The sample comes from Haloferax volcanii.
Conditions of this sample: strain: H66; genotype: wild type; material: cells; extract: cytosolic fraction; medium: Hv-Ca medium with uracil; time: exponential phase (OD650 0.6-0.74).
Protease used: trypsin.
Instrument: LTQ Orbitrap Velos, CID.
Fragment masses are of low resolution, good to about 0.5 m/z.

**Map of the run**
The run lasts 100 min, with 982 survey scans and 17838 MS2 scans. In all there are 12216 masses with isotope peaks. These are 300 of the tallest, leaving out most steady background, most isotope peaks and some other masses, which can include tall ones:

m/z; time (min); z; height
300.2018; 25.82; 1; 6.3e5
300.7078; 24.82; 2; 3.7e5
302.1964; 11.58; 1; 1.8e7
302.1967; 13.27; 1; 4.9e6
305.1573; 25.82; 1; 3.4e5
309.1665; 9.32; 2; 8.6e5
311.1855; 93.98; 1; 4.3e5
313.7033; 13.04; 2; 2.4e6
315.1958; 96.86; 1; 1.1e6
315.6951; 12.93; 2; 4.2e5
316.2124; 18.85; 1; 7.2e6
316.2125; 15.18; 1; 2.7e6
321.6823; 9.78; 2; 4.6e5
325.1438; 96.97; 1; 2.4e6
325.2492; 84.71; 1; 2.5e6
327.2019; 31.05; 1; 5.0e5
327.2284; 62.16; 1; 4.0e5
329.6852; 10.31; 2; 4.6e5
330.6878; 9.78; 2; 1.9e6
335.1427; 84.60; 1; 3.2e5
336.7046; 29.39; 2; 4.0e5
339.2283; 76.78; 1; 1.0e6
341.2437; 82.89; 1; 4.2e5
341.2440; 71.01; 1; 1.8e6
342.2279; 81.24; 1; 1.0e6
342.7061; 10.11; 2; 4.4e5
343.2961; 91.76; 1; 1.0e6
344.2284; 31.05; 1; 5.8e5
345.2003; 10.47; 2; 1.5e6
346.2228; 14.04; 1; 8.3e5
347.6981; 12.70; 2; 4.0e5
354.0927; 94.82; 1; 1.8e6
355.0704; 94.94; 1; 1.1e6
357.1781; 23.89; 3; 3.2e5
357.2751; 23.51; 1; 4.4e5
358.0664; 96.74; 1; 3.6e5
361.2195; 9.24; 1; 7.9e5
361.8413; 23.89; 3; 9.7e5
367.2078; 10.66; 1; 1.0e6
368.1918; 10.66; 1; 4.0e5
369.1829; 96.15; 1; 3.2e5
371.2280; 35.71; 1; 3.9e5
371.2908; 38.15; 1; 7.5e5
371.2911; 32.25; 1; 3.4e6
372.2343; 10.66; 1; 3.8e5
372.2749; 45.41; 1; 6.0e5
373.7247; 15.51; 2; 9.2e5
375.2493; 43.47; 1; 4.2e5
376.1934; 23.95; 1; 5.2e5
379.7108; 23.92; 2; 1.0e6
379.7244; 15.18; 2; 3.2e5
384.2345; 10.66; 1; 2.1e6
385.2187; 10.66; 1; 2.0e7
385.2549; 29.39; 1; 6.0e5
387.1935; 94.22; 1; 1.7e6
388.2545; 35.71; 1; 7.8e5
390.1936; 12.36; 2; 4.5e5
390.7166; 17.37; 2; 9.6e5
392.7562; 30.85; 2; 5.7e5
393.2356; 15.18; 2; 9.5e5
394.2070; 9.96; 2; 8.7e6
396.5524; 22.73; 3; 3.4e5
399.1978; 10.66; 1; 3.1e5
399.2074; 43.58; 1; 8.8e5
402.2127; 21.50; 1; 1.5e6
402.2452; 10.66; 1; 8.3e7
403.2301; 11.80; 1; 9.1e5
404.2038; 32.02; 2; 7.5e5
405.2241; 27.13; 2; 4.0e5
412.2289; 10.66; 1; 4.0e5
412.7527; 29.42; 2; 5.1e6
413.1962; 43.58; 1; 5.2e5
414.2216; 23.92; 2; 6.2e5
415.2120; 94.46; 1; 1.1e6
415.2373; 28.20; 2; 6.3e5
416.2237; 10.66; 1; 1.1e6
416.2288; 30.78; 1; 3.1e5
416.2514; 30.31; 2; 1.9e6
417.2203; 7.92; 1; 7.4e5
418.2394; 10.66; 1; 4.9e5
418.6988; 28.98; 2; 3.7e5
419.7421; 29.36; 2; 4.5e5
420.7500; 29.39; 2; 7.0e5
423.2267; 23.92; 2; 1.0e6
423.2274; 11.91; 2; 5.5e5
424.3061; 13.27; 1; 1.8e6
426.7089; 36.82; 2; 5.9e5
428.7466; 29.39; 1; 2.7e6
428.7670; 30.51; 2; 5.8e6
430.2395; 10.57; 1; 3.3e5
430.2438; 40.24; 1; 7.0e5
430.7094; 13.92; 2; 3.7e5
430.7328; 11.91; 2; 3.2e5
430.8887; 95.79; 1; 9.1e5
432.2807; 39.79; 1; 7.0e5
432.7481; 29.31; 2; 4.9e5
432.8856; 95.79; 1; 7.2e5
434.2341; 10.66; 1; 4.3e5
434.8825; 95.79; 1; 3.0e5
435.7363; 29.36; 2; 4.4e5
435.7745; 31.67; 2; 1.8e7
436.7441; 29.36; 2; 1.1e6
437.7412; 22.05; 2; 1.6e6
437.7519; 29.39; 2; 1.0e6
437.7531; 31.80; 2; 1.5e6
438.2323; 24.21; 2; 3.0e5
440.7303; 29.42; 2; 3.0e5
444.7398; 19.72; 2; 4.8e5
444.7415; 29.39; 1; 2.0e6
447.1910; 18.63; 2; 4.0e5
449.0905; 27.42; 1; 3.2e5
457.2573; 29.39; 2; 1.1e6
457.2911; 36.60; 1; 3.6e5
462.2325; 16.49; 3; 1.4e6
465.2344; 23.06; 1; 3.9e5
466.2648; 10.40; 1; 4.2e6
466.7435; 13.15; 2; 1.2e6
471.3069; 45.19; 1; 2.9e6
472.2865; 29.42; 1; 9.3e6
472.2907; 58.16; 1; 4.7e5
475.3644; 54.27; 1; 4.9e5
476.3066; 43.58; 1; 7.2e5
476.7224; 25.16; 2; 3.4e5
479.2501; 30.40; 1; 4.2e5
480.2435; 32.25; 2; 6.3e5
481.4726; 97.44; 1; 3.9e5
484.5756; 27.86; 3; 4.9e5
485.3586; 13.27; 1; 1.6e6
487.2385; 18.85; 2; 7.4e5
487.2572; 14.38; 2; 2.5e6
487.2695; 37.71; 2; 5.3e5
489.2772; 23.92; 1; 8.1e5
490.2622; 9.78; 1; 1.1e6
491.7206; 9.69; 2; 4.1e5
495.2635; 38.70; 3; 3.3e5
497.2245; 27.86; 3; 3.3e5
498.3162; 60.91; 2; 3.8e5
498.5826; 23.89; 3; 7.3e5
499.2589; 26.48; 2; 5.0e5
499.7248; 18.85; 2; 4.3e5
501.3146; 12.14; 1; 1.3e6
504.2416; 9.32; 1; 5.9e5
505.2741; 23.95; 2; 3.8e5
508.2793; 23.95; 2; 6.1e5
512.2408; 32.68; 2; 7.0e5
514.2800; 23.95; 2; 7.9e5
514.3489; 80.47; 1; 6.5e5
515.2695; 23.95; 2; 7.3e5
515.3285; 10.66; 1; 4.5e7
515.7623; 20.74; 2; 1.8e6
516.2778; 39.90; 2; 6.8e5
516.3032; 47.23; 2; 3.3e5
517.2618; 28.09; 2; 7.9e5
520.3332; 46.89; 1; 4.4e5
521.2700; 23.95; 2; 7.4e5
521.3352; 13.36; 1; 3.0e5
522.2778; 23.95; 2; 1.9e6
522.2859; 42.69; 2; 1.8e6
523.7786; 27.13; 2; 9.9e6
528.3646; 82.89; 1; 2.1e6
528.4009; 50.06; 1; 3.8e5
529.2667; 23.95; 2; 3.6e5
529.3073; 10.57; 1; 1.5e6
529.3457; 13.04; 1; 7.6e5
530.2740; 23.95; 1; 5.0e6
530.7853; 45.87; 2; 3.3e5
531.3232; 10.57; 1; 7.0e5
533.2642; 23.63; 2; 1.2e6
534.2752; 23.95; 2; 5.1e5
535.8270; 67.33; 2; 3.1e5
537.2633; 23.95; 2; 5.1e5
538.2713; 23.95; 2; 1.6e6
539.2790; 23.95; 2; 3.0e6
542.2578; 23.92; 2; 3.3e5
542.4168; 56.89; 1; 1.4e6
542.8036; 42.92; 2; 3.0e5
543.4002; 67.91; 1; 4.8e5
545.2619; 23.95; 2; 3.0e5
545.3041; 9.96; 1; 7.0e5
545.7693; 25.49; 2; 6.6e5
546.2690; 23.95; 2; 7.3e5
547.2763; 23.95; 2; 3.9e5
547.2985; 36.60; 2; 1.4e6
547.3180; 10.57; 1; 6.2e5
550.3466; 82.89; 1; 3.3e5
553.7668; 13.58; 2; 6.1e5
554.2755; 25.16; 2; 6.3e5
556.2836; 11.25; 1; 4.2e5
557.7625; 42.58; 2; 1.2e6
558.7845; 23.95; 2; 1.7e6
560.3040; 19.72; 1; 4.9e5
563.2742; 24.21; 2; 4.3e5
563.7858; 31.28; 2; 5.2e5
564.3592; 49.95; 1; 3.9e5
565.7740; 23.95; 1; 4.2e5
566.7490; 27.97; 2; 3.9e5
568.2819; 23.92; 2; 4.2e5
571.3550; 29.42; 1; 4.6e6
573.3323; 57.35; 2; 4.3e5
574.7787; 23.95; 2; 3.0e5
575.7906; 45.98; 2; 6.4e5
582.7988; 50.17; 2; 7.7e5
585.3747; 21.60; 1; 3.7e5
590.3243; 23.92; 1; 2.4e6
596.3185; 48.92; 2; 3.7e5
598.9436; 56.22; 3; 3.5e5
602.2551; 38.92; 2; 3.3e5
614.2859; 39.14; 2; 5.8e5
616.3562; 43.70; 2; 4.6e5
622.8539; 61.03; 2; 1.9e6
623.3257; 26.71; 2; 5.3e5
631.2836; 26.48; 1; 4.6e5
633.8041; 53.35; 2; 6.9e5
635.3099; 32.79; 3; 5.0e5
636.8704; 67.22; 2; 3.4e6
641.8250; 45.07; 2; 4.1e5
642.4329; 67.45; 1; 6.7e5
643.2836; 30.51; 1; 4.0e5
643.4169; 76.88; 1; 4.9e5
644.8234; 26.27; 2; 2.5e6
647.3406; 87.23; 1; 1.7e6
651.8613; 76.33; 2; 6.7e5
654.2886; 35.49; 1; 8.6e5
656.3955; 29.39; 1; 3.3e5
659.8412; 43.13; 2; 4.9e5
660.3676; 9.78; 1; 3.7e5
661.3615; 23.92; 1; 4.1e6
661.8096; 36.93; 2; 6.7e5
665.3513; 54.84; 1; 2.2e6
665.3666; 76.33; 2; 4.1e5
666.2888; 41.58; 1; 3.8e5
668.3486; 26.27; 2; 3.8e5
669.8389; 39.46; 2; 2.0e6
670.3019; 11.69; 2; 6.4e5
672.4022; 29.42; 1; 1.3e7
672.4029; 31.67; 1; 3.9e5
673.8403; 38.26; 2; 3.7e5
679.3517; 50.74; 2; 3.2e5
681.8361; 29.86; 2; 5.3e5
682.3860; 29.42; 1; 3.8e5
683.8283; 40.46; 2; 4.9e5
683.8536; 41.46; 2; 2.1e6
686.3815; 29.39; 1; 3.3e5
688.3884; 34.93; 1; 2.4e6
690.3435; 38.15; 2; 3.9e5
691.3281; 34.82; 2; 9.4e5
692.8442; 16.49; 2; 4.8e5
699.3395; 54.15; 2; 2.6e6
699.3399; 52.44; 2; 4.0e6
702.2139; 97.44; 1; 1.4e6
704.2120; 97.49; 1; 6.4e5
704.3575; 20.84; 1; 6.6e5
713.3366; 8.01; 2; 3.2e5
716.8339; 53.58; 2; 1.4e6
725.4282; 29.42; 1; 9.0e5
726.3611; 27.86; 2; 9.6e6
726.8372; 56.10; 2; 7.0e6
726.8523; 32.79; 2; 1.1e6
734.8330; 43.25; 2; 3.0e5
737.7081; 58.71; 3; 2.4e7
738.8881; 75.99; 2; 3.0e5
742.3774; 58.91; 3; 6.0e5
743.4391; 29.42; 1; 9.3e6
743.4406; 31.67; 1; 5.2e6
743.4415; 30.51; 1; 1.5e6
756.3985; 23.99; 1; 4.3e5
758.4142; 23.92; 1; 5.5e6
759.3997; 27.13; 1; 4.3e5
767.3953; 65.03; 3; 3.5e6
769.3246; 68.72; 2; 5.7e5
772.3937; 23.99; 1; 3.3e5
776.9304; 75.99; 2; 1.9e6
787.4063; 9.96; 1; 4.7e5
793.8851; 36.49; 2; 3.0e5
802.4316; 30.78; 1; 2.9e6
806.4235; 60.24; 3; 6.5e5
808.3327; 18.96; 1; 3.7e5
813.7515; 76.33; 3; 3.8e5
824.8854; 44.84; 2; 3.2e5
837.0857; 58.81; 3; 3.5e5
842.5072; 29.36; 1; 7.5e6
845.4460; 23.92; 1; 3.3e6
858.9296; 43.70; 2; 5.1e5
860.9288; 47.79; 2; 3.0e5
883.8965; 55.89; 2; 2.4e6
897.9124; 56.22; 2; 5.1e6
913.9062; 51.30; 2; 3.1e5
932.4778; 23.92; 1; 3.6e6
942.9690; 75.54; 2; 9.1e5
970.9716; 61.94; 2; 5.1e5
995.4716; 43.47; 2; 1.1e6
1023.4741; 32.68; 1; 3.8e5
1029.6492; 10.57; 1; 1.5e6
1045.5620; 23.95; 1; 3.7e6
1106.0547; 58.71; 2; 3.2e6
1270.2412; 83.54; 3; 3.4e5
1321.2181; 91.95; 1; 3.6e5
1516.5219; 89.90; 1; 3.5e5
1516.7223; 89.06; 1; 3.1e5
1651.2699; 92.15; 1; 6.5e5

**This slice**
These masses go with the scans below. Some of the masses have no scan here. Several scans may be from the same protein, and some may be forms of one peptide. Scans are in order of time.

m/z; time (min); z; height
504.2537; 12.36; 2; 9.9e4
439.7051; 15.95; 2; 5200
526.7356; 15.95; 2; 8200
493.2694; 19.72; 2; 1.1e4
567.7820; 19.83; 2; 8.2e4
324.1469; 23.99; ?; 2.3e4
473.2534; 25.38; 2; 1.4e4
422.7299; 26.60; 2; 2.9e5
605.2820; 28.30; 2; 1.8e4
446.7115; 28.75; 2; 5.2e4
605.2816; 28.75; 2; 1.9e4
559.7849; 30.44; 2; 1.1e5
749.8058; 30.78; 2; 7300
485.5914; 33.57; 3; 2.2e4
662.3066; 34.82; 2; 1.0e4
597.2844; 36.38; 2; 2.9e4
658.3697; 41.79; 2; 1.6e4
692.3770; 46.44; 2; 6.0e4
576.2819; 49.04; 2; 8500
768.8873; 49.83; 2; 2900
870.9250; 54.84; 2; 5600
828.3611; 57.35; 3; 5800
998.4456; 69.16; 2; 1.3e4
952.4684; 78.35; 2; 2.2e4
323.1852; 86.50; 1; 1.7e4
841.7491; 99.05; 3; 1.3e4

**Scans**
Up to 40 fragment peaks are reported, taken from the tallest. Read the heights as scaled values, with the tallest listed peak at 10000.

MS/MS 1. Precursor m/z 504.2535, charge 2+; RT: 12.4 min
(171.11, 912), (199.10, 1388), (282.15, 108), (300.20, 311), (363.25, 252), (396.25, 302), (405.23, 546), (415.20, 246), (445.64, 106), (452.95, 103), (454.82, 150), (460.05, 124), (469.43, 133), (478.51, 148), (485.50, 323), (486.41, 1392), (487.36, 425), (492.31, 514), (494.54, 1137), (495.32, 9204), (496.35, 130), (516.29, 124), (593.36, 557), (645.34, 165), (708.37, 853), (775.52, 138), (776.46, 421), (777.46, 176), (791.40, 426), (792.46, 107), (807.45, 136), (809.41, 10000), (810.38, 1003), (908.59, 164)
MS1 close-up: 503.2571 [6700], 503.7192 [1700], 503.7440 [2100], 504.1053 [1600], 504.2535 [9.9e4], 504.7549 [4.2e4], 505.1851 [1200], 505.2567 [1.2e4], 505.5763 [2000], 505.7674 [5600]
Peptide call: VVTDTETSR, probability 99%
Protein: YihY family inner membrane protein (FQA18_08960, A0A6C0UWQ0)
Identified fragments: 363.25 is y3; 492.31 is y4; 593.36 is y5; 708.37 is y6; 809.41 is y7; 405.23 is y7 2+; 199.10 is b2; 300.20 is b3; 415.20 is b4; 516.29 is b5; 645.34 is b6; 791.40 is y7-H2O; 396.25 is y7-H2O 2+; 171.11 is a2; 495.32 is parent-H2O 2+; 810.38 is y7 isotope

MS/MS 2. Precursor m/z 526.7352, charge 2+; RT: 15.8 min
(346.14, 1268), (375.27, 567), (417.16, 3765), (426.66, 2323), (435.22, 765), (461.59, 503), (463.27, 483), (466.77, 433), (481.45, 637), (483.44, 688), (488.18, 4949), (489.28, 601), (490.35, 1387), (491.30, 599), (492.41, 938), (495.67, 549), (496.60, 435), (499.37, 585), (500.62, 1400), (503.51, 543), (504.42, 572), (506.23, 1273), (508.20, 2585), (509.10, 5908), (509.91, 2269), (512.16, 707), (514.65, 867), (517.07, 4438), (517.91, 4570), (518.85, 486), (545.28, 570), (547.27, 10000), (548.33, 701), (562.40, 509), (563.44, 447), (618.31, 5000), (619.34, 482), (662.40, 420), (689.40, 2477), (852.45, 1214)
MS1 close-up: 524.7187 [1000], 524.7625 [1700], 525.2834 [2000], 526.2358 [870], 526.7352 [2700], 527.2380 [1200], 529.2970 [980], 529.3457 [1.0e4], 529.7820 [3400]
Peptide call: EAYAAGDAER, probability 99%
Protein: DUF5059 domain-containing protein (JK351_00600, A0A8T5CI10)
Identified fragments: 375.27 is y3; 490.35 is y4; 547.27 is y5; 618.31 is y6; 689.40 is y7; 852.45 is y8; 426.66 is y8 2+; 435.22 is b4; 506.23 is b5; 346.14 is b3-H2O; 417.16 is b4-H2O; 488.18 is b5-H2O; 545.28 is b6-H2O; 517.91 is parent-H2O 2+; 489.28 is b5-H2O isotope; 491.30 is y4 isotope; 548.33 is y5 isotope; 619.34 is y6 isotope

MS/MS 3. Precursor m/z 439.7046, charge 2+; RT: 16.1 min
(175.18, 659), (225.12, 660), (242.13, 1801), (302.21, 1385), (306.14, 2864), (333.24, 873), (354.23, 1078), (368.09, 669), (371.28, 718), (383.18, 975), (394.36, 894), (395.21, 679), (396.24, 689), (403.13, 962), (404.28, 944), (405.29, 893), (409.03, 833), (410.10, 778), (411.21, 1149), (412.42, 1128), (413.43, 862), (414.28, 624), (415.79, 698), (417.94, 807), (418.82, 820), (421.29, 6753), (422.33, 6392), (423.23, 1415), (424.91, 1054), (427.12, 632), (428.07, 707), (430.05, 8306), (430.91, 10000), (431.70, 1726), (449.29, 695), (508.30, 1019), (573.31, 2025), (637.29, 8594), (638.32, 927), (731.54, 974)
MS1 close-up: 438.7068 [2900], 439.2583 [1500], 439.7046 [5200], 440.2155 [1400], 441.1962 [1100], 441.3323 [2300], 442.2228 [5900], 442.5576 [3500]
Peptide call: IQESDMR, probability 99%
Protein: Glutamine synthetase (glnA, P43386)
Identified fragments: 175.18 is y1; 306.14 is y2; 421.29 is y3; 508.30 is y4; 637.29 is y5; 383.18 is y6 2+; 242.13 is b2; 371.28 is b3; 573.31 is b5; 403.13 is y3-H2O; 225.12 is b2-NH3; 354.23 is b3-NH3; 430.91 is parent-H2O 2+; 638.32 is y5 isotope

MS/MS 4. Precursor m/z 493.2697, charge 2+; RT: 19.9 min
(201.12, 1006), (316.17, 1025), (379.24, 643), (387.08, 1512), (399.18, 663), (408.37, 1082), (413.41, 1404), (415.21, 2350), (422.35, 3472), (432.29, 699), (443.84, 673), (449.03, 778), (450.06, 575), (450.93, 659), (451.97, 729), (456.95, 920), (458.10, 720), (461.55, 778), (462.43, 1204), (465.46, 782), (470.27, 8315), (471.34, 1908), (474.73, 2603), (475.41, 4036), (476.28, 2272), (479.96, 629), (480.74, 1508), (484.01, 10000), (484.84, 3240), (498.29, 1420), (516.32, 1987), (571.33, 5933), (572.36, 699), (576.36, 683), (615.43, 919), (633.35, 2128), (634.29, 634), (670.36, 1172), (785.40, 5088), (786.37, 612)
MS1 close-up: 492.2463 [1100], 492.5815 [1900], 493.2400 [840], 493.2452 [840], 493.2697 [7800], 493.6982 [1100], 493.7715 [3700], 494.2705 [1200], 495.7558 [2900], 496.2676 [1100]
Peptide call: VTDVTPPTR, probability 99%
Protein: SRPBCC family protein (FQA18_09535, A0A558GAP9)
Identified fragments: 470.27 is y4; 571.33 is y5; 670.36 is y6; 785.40 is y7; 443.84 is y8 2+; 201.12 is b2; 316.17 is b3; 415.21 is b4; 516.32 is b5; 498.29 is b5-H2O; 484.01 is parent-H2O 2+; 471.34 is y4 isotope; 572.36 is y5 isotope; 786.37 is y7 isotope

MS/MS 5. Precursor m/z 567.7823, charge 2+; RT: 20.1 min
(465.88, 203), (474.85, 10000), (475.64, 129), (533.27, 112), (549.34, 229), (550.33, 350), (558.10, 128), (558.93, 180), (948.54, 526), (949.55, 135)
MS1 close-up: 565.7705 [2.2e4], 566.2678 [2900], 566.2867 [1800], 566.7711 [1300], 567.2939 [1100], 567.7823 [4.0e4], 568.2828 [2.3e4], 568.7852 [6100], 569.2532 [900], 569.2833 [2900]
Peptide call: SVPSQM(ox)SLGGR, probability 60%
Protein: Rhomboid family intramembrane serine protease (FQA18_14895, A0A558G7Z8), if the peptide is right
Identified fragments: 948.54 is y9; 474.85 is y9 2+; 465.88 is y9-H2O 2+; 949.55 is y9 isotope

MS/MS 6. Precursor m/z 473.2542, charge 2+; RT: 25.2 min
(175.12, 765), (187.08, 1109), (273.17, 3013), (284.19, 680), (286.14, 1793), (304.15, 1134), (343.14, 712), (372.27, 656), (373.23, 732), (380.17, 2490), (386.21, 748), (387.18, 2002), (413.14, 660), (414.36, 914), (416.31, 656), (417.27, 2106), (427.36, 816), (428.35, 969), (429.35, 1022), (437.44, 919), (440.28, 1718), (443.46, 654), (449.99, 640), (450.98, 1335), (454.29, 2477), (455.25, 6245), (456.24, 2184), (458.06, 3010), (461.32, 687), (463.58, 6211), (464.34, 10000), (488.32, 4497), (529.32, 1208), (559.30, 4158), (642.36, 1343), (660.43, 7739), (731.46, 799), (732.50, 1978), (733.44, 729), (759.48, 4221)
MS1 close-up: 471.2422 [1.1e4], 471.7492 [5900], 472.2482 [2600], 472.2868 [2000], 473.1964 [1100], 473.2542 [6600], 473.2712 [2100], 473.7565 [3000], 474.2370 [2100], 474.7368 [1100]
Peptide call: GEVTAAIER, probability 99%
Protein: YihY family inner membrane protein (FQA18_08960, A0A6C0UWQ0)
Identified fragments: 175.12 is y1; 304.15 is y2; 417.27 is y3; 488.32 is y4; 559.30 is y5; 660.43 is y6; 759.48 is y7; 380.17 is y7 2+; 187.08 is b2; 286.14 is b3; 387.18 is b4; 529.32 is b6; 642.36 is b7; 440.28 is b5-H2O; 464.34 is parent-H2O 2+

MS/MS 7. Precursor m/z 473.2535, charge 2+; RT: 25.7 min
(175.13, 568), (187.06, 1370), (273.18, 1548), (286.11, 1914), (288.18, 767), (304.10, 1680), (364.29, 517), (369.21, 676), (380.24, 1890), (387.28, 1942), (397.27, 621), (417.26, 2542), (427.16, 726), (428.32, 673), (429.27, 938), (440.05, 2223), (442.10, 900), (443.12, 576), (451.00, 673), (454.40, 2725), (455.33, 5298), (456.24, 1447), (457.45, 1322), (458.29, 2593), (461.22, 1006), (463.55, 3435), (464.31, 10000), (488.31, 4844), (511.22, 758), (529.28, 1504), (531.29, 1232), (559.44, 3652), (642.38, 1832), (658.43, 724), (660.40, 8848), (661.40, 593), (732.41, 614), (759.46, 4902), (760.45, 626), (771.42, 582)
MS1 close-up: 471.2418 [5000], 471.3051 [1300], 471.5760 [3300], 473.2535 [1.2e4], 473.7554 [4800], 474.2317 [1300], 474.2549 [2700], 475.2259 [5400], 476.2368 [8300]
The same precursor as scan 6 and at about the same time. Shared peaks include that scan's y1, y2, y3, y4, y5, y6, y7 and y7 2+.
Peptide call: GEVTAAIER, probability 99%
Protein: YihY family inner membrane protein (FQA18_08960, A0A6C0UWQ0)
Identified fragments: 175.13 is y1; 304.10 is y2; 417.26 is y3; 488.31 is y4; 559.44 is y5; 660.40 is y6; 759.46 is y7; 380.24 is y7 2+; 187.06 is b2; 286.11 is b3; 387.28 is b4; 458.29 is b5; 529.28 is b6; 642.38 is b7; 771.42 is b8; 369.21 is b4-H2O; 511.22 is b6-H2O; 464.31 is parent-H2O 2+; 661.40 is y6 isotope; 760.45 is y7 isotope

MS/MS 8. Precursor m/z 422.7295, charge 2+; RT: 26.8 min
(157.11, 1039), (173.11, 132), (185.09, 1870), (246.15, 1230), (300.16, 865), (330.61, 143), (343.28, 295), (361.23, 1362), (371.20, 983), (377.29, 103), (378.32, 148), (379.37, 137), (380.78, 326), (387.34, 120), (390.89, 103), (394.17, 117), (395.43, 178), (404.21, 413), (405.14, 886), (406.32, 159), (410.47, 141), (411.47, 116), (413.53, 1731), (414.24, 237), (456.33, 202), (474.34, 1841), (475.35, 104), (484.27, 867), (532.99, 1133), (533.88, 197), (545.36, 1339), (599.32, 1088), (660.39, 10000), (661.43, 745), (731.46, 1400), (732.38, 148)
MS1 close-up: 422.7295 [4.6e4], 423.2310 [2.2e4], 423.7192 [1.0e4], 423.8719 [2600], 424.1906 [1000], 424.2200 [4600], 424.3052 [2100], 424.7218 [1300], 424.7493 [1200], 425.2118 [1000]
Peptide call: IADALDAR, probability 98%
Protein: Uncharacterized protein (JK351_11160, A0A8T5C1E4)
Identified fragments: 246.15 is y2; 361.23 is y3; 474.34 is y4; 545.36 is y5; 660.39 is y6; 731.46 is y7; 185.09 is b2; 300.16 is b3; 371.20 is b4; 484.27 is b5; 599.32 is b6; 157.11 is a2 or y1-H2O; 413.53 is parent-H2O 2+; 475.35 is y4 isotope; 661.43 is y6 isotope; 732.38 is y7 isotope

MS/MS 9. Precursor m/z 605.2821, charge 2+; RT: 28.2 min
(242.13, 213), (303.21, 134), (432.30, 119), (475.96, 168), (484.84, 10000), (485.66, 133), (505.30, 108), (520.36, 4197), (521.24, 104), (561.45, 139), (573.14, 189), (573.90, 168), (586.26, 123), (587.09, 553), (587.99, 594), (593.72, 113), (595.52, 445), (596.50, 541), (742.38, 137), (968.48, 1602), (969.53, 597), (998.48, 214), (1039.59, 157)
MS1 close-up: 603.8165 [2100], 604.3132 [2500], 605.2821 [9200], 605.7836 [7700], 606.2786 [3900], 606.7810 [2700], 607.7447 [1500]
Peptide call: GLAPEM(ox)YEQR, probability 99%
Protein: Cytochrome d ubiquinol oxidase subunit II (JK351_07245, A0A8T5C2J9)
Identified fragments: 303.21 is y2; 432.30 is y3; 595.52 is y4; 968.48 is y7; 484.84 is y7 2+; 520.36 is y8 2+; 242.13 is b3; 596.50 is parent-H2O 2+; 969.53 is y7 isotope

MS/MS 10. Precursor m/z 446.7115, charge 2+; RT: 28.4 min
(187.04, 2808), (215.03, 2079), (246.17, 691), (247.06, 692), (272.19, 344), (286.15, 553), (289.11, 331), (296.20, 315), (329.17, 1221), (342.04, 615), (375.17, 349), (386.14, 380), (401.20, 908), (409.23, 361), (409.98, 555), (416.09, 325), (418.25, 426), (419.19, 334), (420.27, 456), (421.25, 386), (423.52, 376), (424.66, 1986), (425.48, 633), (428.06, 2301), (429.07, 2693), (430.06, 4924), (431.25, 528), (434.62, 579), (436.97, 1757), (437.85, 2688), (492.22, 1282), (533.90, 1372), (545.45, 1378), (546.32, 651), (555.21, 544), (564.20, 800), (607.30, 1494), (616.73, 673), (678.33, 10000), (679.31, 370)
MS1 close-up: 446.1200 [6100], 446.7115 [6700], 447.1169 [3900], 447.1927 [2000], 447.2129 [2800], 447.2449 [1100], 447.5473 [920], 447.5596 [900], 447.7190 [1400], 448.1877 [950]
Peptide call: DVADYGPR, probability 99%
Protein: Cytochrome d ubiquinol oxidase subunit II (JK351_07245, A0A8T5C2J9)
Identified fragments: 272.19 is y2; 329.17 is y3; 492.22 is y4; 607.30 is y5; 678.33 is y6; 215.03 is b2; 286.15 is b3; 401.20 is b4; 564.20 is b5; 187.04 is a2; 437.85 is parent-H2O 2+; 679.31 is y6 isotope

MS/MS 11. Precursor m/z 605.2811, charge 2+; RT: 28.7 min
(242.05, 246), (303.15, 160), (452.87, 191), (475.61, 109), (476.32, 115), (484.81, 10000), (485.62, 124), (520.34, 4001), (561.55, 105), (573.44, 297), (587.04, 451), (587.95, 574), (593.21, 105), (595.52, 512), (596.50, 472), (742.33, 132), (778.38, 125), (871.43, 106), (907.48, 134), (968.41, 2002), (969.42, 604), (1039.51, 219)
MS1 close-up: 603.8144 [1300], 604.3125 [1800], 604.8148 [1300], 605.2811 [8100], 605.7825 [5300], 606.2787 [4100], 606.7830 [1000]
Same precursor as scan 9 and at about the same time. Shared peaks include scan 9's b3, y4, y7, y7 2+ and y8 2+.
Peptide call: GLAPEM(ox)YEQR, probability 99%
Protein: Cytochrome d ubiquinol oxidase subunit II (JK351_07245, A0A8T5C2J9)
Identified fragments: 595.52 is y4; 968.41 is y7; 484.81 is y7 2+; 1039.51 is y8; 520.34 is y8 2+; 242.05 is b3; 778.38 is b7; 907.48 is b8; 969.42 is y7 isotope

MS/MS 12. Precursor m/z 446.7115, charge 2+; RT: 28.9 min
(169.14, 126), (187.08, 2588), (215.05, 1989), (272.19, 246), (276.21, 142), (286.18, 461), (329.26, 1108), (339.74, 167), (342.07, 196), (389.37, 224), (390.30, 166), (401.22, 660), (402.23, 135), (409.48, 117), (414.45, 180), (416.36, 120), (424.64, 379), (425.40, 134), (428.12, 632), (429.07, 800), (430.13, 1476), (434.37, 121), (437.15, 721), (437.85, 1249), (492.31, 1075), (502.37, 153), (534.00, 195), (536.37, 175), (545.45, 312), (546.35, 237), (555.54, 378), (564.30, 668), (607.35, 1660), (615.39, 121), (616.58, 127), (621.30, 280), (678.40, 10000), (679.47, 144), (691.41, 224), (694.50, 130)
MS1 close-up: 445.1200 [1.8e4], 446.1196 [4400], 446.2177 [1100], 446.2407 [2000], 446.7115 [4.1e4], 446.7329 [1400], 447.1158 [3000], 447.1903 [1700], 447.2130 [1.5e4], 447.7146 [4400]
Same precursor as scan 10 and at about the same time. Recurring here: scan 10's b3, b4, b5, y2, y3, y4, y5 and y6.
Peptide call: DVADYGPR, probability 99%
Protein: Cytochrome d ubiquinol oxidase subunit II (JK351_07245, A0A8T5C2J9)
Identified fragments: 272.19 is y2; 329.26 is y3; 492.31 is y4; 607.35 is y5; 678.40 is y6; 389.37 is y7 2+; 215.05 is b2; 286.18 is b3; 401.22 is b4; 564.30 is b5; 621.30 is b6; 187.08 is a2; 437.85 is parent-H2O 2+; 402.23 is b4 isotope; 679.47 is y6 isotope

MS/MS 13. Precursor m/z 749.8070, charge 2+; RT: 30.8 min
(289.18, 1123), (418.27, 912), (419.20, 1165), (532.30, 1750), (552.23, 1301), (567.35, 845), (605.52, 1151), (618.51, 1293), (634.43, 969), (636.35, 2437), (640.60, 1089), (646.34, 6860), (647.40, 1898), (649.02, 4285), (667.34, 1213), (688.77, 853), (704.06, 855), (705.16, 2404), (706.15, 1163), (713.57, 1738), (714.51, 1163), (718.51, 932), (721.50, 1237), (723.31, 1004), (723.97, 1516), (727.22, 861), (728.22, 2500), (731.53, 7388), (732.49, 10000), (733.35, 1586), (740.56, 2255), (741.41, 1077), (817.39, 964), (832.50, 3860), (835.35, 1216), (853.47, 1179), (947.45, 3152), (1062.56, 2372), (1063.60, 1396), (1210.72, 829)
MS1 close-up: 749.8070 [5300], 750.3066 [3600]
Peptide call: DSSFDDSVNNEGGR, probability 99%
Protein: Rhomboid family intramembrane serine protease (FQA18_14895, A0A558G7Z8)
Identified fragments: 289.18 is y3; 418.27 is y4; 532.30 is y5; 646.34 is y6; 832.50 is y8; 947.45 is y9; 1062.56 is y10; 605.52 is y11 2+; 649.02 is y12 2+; 552.23 is b5; 667.34 is b6; 853.47 is b8; 419.20 is b4-H2O; 835.35 is b8-H2O; 647.40 is y6 isotope; 1063.60 is y10 isotope

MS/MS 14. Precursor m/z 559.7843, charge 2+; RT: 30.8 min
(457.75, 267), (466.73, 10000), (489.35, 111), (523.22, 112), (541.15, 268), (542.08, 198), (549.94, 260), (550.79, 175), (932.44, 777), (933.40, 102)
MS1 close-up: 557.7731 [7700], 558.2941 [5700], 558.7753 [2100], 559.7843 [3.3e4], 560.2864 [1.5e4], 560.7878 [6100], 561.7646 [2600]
Peptide call: SVPSQMSLGGR, probability 60%
Protein: Rhomboid family intramembrane serine protease (FQA18_14895, A0A558G7Z8), if the peptide is right
Identified fragments: 932.44 is y9; 466.73 is y9 2+; 457.75 is y9-H2O 2+; 933.40 is y9 isotope

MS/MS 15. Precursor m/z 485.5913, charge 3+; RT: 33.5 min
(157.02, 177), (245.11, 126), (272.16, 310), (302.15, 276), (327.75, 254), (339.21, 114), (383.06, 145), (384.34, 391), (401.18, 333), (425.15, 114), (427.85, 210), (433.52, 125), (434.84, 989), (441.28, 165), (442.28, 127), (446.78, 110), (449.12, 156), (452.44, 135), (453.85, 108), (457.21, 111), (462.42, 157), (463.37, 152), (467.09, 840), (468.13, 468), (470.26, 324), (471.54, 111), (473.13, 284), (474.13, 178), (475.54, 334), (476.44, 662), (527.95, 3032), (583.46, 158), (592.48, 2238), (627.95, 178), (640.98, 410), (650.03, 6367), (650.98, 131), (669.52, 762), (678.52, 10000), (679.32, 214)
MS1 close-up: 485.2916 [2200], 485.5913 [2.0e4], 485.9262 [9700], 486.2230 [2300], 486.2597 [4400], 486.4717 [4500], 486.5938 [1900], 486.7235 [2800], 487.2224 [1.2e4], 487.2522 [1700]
Peptide call: VGDESVTLPRPER, probability 99%
Protein: YihY family inner membrane protein (FQA18_08960, A0A6C0UWQ0)
Identified fragments: 327.75 is y5 2+; 434.84 is y7 2+; 592.48 is y10 2+; 650.03 is y11 2+; 678.52 is y12 2+; 272.16 is b3; 669.52 is y12-H2O 2+; 470.26 is b5-H2O; 527.95 is y9 2+ or b10 2+

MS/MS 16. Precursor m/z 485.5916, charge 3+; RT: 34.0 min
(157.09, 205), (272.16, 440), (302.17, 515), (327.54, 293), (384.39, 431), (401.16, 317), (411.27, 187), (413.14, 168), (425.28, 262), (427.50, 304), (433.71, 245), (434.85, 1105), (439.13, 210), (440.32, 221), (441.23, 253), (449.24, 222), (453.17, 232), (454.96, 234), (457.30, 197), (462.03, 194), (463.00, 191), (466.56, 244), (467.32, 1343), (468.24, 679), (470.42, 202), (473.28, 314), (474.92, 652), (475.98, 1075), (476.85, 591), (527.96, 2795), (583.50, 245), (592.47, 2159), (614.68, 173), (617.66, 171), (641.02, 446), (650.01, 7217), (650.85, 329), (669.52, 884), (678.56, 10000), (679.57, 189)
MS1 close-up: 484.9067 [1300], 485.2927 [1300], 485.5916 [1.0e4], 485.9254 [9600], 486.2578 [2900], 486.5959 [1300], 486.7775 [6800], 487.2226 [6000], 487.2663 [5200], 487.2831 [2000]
The same precursor as scan 15 and at about the same time. Shared peaks include scan 15's b3, y7 2+, y10 2+, y11 2+ and y12 2+.
Peptide call: VGDESVTLPRPER, probability 99%
Protein: YihY family inner membrane protein (FQA18_08960, A0A6C0UWQ0)
Identified fragments: 434.85 is y7 2+; 592.47 is y10 2+; 650.01 is y11 2+; 678.56 is y12 2+; 272.16 is b3; 669.52 is y12-H2O 2+; 527.96 is y9 2+ or b10 2+

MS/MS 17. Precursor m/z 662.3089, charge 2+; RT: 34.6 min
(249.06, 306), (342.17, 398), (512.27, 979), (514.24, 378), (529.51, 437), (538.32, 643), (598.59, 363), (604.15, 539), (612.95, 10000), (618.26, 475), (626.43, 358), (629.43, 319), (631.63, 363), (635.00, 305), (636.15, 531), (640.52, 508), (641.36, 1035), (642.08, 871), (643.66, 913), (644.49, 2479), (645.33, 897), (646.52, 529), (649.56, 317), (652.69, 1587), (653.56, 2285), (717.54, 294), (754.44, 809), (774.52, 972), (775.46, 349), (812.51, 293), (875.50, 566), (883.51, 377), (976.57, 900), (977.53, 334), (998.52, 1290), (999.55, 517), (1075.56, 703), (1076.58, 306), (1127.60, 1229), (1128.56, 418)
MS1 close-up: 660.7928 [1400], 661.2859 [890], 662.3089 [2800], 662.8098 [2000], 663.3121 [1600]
Peptide call: VPEDELESSYR, probability 99%
Protein: VOC family protein (JK351_14330, A0A8T5CTK3)
Identified fragments: 512.27 is y4; 641.36 is y5; 754.44 is y6; 883.51 is y7; 998.52 is y8; 1127.60 is y9; 612.95 is y10 2+; 812.51 is b7; 653.56 is parent-H2O 2+; 999.55 is y8 isotope; 1128.56 is y9 isotope

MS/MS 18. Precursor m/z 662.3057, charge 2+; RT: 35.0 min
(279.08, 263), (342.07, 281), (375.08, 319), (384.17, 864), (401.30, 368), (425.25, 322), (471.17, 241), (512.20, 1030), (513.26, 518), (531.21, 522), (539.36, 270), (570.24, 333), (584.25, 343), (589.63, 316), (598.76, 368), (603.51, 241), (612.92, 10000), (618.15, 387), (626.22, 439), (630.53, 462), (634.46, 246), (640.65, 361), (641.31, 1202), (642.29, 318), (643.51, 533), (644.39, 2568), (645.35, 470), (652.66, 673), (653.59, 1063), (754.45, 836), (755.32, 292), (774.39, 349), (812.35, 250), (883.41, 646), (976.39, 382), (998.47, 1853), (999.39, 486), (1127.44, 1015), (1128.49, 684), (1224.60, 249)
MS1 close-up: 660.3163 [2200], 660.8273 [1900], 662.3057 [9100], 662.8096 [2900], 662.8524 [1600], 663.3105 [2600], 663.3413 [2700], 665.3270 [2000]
Same precursor as scan 17 and at about the same time. Shared peaks include that scan's b7, y4, y5, y6, y7, y8, y9 and y10 2+.
Peptide call: VPEDELESSYR, probability 99%
Protein: VOC family protein (JK351_14330, A0A8T5CTK3)
Identified fragments: 425.25 is y3; 512.20 is y4; 641.31 is y5; 754.45 is y6; 883.41 is y7; 998.47 is y8; 1127.44 is y9; 1224.60 is y10; 612.92 is y10 2+; 570.24 is b5; 812.35 is b7; 653.59 is parent-H2O 2+; 642.29 is y5 isotope; 755.32 is y6 isotope; 999.39 is y8 isotope; 1128.49 is y9 isotope

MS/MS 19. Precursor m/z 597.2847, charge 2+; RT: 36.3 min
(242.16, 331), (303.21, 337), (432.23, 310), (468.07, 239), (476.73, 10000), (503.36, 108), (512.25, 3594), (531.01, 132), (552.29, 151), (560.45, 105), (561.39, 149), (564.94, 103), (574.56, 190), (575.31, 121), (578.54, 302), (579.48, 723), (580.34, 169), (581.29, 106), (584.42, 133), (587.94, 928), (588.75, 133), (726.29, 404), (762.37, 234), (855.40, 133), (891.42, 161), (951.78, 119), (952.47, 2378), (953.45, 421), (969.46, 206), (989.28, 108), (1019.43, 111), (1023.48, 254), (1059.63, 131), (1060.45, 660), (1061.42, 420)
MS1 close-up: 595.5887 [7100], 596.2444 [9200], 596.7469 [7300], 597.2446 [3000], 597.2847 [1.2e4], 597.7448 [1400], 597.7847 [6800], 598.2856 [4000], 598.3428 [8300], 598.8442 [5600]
Relative to scan 11, the neutral mass is about 15.99 Da lighter. Shared peaks include that scan's b3. Moved by the same mass, divided by the ion's charge: scan 11's b7 to 762.37, b8 to 891.42, y7 to 952.47, y7 2+ to 476.73, y8 to 1023.48.
Peptide call: GLAPEMYEQR, probability 99%
Protein: Cytochrome d ubiquinol oxidase subunit II (JK351_07245, A0A8T5C2J9)
Identified fragments: 303.21 is y2; 432.23 is y3; 726.29 is y5; 952.47 is y7; 476.73 is y7 2+; 1023.48 is y8; 512.25 is y8 2+; 242.16 is b3; 762.37 is b7; 891.42 is b8; 1019.43 is b9; 587.94 is parent-H2O 2+; 953.45 is y7 isotope

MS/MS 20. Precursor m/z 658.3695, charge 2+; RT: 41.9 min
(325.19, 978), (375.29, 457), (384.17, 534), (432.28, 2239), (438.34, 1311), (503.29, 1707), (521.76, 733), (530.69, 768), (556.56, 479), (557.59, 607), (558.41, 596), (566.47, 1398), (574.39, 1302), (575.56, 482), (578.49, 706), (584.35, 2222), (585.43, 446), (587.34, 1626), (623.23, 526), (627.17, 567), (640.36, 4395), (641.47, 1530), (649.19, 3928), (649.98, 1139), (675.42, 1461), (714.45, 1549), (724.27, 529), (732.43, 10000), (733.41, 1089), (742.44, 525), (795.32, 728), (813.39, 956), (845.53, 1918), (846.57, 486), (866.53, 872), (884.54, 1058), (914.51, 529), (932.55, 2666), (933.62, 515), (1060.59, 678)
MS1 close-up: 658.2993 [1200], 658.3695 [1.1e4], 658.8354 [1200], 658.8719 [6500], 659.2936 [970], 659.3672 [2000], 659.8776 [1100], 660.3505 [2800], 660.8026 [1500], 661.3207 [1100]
Peptide call: AALQSIGTAAGSLR, probability 99%
Protein: DUF7847 domain-containing protein (G3A49_06510, A0A6C0UQQ0)
Identified fragments: 375.29 is y3; 432.28 is y4; 503.29 is y5; 574.39 is y6; 675.42 is y7; 732.43 is y8; 845.53 is y9; 932.55 is y10; 1060.59 is y11; 587.34 is y12 2+; 384.17 is b4; 584.35 is b6; 742.44 is b8; 813.39 is b9; 884.54 is b10; 914.51 is y10-H2O; 578.49 is y12-H2O 2+; 566.47 is b6-H2O; 866.53 is b10-H2O; 714.45 is y8-H2O or a8; 649.19 is parent-H2O 2+; 575.56 is y6 isotope; 585.43 is b6 isotope; 733.41 is y8 isotope; 846.57 is y9 isotope; 933.62 is y10 isotope

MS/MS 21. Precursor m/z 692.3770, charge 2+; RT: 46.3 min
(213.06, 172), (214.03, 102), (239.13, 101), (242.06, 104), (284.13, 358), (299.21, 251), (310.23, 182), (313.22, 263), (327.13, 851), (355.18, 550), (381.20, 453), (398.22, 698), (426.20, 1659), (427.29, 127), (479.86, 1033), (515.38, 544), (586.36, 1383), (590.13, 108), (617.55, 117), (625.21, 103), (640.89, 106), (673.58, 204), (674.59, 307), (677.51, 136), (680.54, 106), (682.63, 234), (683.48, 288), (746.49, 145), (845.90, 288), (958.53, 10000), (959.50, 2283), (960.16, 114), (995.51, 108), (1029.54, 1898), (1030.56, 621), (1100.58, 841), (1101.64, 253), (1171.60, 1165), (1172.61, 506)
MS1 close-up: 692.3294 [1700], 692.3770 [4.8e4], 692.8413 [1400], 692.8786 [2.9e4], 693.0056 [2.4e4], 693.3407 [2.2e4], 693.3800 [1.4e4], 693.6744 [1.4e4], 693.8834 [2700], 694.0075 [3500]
Peptide call: LVAAAPDEDLTLR, probability 99%
Protein: YihY family inner membrane protein (FQA18_08960, A0A6C0UWQ0)
Identified fragments: 958.53 is y8; 479.86 is y8 2+; 1029.54 is y9; 515.38 is y9 2+; 1100.58 is y10; 1171.60 is y11; 586.36 is y11 2+; 284.13 is b3; 355.18 is b4; 426.20 is b5; 995.51 is b10; 327.13 is a4; 398.22 is a5; 683.48 is parent-H2O 2+; 427.29 is b5 isotope; 959.50 is y8 isotope; 1030.56 is y9 isotope; 1101.64 is y10 isotope; 1172.61 is y11 isotope

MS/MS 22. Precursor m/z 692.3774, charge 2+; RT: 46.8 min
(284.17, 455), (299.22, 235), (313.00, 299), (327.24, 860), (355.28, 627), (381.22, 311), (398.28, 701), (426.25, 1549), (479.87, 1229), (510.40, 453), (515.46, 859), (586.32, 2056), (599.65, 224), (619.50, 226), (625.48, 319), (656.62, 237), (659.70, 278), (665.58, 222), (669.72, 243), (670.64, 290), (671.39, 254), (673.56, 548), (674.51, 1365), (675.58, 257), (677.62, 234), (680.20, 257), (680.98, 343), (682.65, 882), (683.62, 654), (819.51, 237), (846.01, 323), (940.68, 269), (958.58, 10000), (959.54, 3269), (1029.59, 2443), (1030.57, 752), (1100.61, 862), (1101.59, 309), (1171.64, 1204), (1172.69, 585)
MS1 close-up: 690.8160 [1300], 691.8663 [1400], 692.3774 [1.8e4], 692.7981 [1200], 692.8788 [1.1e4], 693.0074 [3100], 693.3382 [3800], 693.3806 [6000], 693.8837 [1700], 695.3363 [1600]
The same precursor as scan 21 and at about the same time. Shared peaks include that scan's b5, y8, y8 2+, y9, y9 2+, y10, y11 and y11 2+.
Peptide call: LVAAAPDEDLTLR, probability 90%
Protein: YihY family inner membrane protein (FQA18_08960, A0A6C0UWQ0)
Identified fragments: 958.58 is y8; 479.87 is y8 2+; 1029.59 is y9; 515.46 is y9 2+; 1100.61 is y10; 1171.64 is y11; 586.32 is y11 2+; 284.17 is b3; 355.28 is b4; 426.25 is b5; 327.24 is a4; 398.28 is a5; 959.54 is y8 isotope; 1030.57 is y9 isotope; 1101.59 is y10 isotope; 1172.69 is y11 isotope

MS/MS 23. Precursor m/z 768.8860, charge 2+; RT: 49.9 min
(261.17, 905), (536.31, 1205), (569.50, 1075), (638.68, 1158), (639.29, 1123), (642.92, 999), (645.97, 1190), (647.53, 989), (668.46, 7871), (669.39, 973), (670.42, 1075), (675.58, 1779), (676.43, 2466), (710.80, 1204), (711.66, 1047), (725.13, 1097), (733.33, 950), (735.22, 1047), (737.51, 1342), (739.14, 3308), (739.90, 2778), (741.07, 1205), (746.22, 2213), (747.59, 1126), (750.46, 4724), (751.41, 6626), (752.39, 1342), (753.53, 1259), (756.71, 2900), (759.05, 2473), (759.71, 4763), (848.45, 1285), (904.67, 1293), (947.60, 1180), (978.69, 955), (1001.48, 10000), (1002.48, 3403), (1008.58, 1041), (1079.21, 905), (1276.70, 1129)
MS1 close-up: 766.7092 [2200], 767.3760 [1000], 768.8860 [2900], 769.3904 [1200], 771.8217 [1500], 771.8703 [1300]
Peptide call: LFFQPSEEQVAGGK, probability 90%
Protein: Amidohydrolase (JK351_01440, A0A8T5BVU9)
Identified fragments: 1001.48 is y10; 536.31 is b4; 670.42 is y7-H2O; 261.17 is y3 or b2; 1276.70 is y12 or b11; 759.71 is parent-H2O 2+; 1002.48 is y10 isotope

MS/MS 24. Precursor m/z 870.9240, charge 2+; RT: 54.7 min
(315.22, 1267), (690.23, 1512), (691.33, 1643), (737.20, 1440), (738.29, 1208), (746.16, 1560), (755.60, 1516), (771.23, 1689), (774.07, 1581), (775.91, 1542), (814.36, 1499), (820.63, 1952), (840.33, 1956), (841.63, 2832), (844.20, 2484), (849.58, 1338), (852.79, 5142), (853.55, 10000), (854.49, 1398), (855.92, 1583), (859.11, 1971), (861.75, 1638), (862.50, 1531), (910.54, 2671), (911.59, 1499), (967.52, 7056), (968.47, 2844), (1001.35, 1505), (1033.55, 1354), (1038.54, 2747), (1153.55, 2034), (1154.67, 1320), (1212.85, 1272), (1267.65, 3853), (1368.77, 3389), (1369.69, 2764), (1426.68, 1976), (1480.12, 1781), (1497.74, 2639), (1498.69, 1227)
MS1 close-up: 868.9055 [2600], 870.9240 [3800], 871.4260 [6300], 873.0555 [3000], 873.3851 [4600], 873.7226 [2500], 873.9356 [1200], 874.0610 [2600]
Peptide call: ATTVTNDAGGYFDLAPK, probability 99%
Protein: Glutamine synthetase (glnA, P43386)
Identified fragments: 315.22 is y3; 853.55 is y7; 910.54 is y8; 967.52 is y9; 1038.54 is y10; 1153.55 is y11; 1267.65 is y12; 1368.77 is y13; 1426.68 is b14; 1497.74 is b15; 775.91 is y15-H2O 2+; 814.36 is b9-NH3; 1033.55 is b11-H2O; 854.49 is y7 isotope; 911.59 is y8 isotope; 968.47 is y9 isotope; 1154.67 is y11 isotope; 1369.69 is y13 isotope; 1498.69 is b15 isotope

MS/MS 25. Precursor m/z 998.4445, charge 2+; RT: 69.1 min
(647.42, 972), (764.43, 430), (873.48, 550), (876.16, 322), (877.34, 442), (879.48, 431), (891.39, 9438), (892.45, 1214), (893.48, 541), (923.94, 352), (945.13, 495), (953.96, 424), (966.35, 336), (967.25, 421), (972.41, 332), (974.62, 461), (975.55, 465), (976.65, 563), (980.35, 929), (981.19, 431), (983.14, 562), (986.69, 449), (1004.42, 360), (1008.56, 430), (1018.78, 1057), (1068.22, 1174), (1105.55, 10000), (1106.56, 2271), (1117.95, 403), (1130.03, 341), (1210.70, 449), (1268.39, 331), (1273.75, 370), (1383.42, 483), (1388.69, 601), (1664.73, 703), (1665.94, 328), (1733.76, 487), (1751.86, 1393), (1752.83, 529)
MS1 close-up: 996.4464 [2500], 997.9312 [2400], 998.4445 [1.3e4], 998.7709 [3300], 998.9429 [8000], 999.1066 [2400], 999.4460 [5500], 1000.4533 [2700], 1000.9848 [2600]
Peptide call: DPDGHEIEVIPADFESPE, probability 99%
Protein: VOC family protein (JK351_14330, A0A8T5CTK3)
Identified fragments: 891.39 is y8; 1004.42 is y9; 764.43 is b7; 1105.55 is b10; 1273.75 is b12; 1388.69 is b13; 1664.73 is b15; 1751.86 is b16; 873.48 is y8-H2O; 1733.76 is b16-H2O; 1106.56 is b10 isotope; 1752.83 is b16 isotope

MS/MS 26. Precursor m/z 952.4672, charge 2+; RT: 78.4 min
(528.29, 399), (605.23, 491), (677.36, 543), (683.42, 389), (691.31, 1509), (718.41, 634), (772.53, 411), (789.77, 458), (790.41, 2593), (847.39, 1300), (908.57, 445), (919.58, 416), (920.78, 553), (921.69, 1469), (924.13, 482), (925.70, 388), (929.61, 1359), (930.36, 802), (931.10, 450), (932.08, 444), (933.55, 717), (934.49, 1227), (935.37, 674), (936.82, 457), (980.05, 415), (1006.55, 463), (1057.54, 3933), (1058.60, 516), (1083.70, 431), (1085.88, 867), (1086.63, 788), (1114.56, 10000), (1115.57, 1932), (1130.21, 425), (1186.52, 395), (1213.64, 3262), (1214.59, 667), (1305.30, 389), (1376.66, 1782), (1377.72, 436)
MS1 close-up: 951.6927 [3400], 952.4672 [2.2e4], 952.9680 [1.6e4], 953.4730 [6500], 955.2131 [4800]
Peptide call: DLDALYVGPEILDADER, probability 90%
Protein: Amidohydrolase (JK351_01440, A0A8T5BVU9)
Identified fragments: 605.23 is y5; 718.41 is y6; 1057.54 is y9; 1114.56 is y10; 1213.64 is y11; 1376.66 is y12; 528.29 is b5; 691.31 is b6; 790.41 is b7; 847.39 is b8; 1186.52 is b11; 1058.60 is y9 isotope; 1115.57 is y10 isotope; 1214.59 is y11 isotope; 1377.72 is y12 isotope

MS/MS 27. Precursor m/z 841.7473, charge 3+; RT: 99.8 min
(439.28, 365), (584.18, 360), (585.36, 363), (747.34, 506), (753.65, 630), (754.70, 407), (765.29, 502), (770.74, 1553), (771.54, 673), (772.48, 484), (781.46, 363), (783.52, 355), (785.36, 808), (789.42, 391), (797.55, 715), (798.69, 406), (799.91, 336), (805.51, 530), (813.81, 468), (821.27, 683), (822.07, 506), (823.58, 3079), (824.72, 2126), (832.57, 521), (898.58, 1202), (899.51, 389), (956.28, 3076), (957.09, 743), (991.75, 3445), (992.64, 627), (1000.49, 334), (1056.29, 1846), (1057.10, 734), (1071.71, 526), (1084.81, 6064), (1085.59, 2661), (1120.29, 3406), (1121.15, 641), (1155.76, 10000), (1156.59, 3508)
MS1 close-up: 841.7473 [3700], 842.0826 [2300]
Peptide call: LVAAGEADFAATVASDVFAHFEGAR at M+1, probability 40%
Protein: DUF5059 domain-containing protein (JK351_00600, A0A8T5CI10), if the peptide is right
Identified fragments: 789.42 is y15 2+; 898.58 is y17 2+; 956.28 is y18 2+; 991.75 is y19 2+; 1056.29 is y20 2+; 1084.81 is y21 2+; 1120.29 is y22 2+; 1155.76 is y23 2+; 770.74 is y23 3+

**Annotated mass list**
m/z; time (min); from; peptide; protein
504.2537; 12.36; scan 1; VVTDTETSR; YihY family inner membrane protein (A0A6C0UWQ0)
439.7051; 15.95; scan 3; IQESDMR; glnA
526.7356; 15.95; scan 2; EAYAAGDAER; DUF5059 domain-containing protein (A0A8T5CI10)
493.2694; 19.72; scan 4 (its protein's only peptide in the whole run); VTDVTPPTR; SRPBCC family protein (A0A558GAP9) (rests on one peptide)
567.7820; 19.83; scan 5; SVPSQM(ox)SLGGR (uncertain); Rhomboid family intramembrane serine protease (A0A558G7Z8), if the peptide is right
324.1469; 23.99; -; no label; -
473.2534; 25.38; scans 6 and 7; GEVTAAIER; YihY family inner membrane protein (A0A6C0UWQ0)
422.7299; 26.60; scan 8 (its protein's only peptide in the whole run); IADALDAR; Uncharacterized protein (A0A8T5C1E4) (rests on one peptide)
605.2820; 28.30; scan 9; GLAPEM(ox)YEQR; Cytochrome d ubiquinol oxidase subunit II (A0A8T5C2J9)
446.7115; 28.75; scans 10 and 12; DVADYGPR; Cytochrome d ubiquinol oxidase subunit II (A0A8T5C2J9)
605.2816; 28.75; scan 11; GLAPEM(ox)YEQR; Cytochrome d ubiquinol oxidase subunit II (A0A8T5C2J9)
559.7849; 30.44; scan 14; SVPSQMSLGGR (uncertain); Rhomboid family intramembrane serine protease (A0A558G7Z8), if the peptide is right
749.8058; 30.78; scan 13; DSSFDDSVNNEGGR; Rhomboid family intramembrane serine protease (A0A558G7Z8)
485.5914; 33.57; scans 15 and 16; VGDESVTLPRPER; YihY family inner membrane protein (A0A6C0UWQ0)
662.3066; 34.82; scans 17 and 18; VPEDELESSYR; VOC family protein (A0A8T5CTK3)
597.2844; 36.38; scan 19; GLAPEMYEQR; Cytochrome d ubiquinol oxidase subunit II (A0A8T5C2J9)
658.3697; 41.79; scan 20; AALQSIGTAAGSLR; DUF7847 domain-containing protein (A0A6C0UQQ0)
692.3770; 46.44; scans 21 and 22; LVAAAPDEDLTLR; YihY family inner membrane protein (A0A6C0UWQ0)
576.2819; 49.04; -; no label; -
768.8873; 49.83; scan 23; LFFQPSEEQVAGGK; Amidohydrolase (A0A8T5BVU9)
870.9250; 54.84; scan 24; ATTVTNDAGGYFDLAPK; glnA
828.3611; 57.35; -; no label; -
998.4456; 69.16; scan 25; DPDGHEIEVIPADFESPE; VOC family protein (A0A8T5CTK3)
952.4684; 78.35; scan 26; DLDALYVGPEILDADER; Amidohydrolase (A0A8T5BVU9)
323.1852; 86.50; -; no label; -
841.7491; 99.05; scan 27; LVAAGEADFAATVASDVFAHFEGAR at M+1 (only a guess); DUF5059 domain-containing protein (A0A8T5CI10), if the peptide is right

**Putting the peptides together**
- Scans 1, 6, 7, 15, 16, 21 and 22: 4 peptides of YihY family inner membrane protein (FQA18_08960, A0A6C0UWQ0). These scans cover residues 284-292 and 296-330 of its 352 residues.
- Scans 3 and 24: 2 peptides of Glutamine synthetase (glnA, P43386). These scans cover residues 73-79 and 157-173 of its 456 residues.
- Scans 9, 10, 11, 12 and 19: 2 peptides of Cytochrome d ubiquinol oxidase subunit II (JK351_07245, A0A8T5C2J9). These scans cover residues 110-119 and 192-199 of its 332 residues.
- Scans 17, 18 and 25: 2 peptides of VOC family protein (JK351_14330, A0A8T5CTK3). These scans cover residues 80-90 and 242-259 of its 259 residues.
- Scans 23 and 26: 2 peptides of Amidohydrolase (JK351_01440, A0A8T5BVU9). These scans cover residues 42-58 and 170-183 of its 427 residues.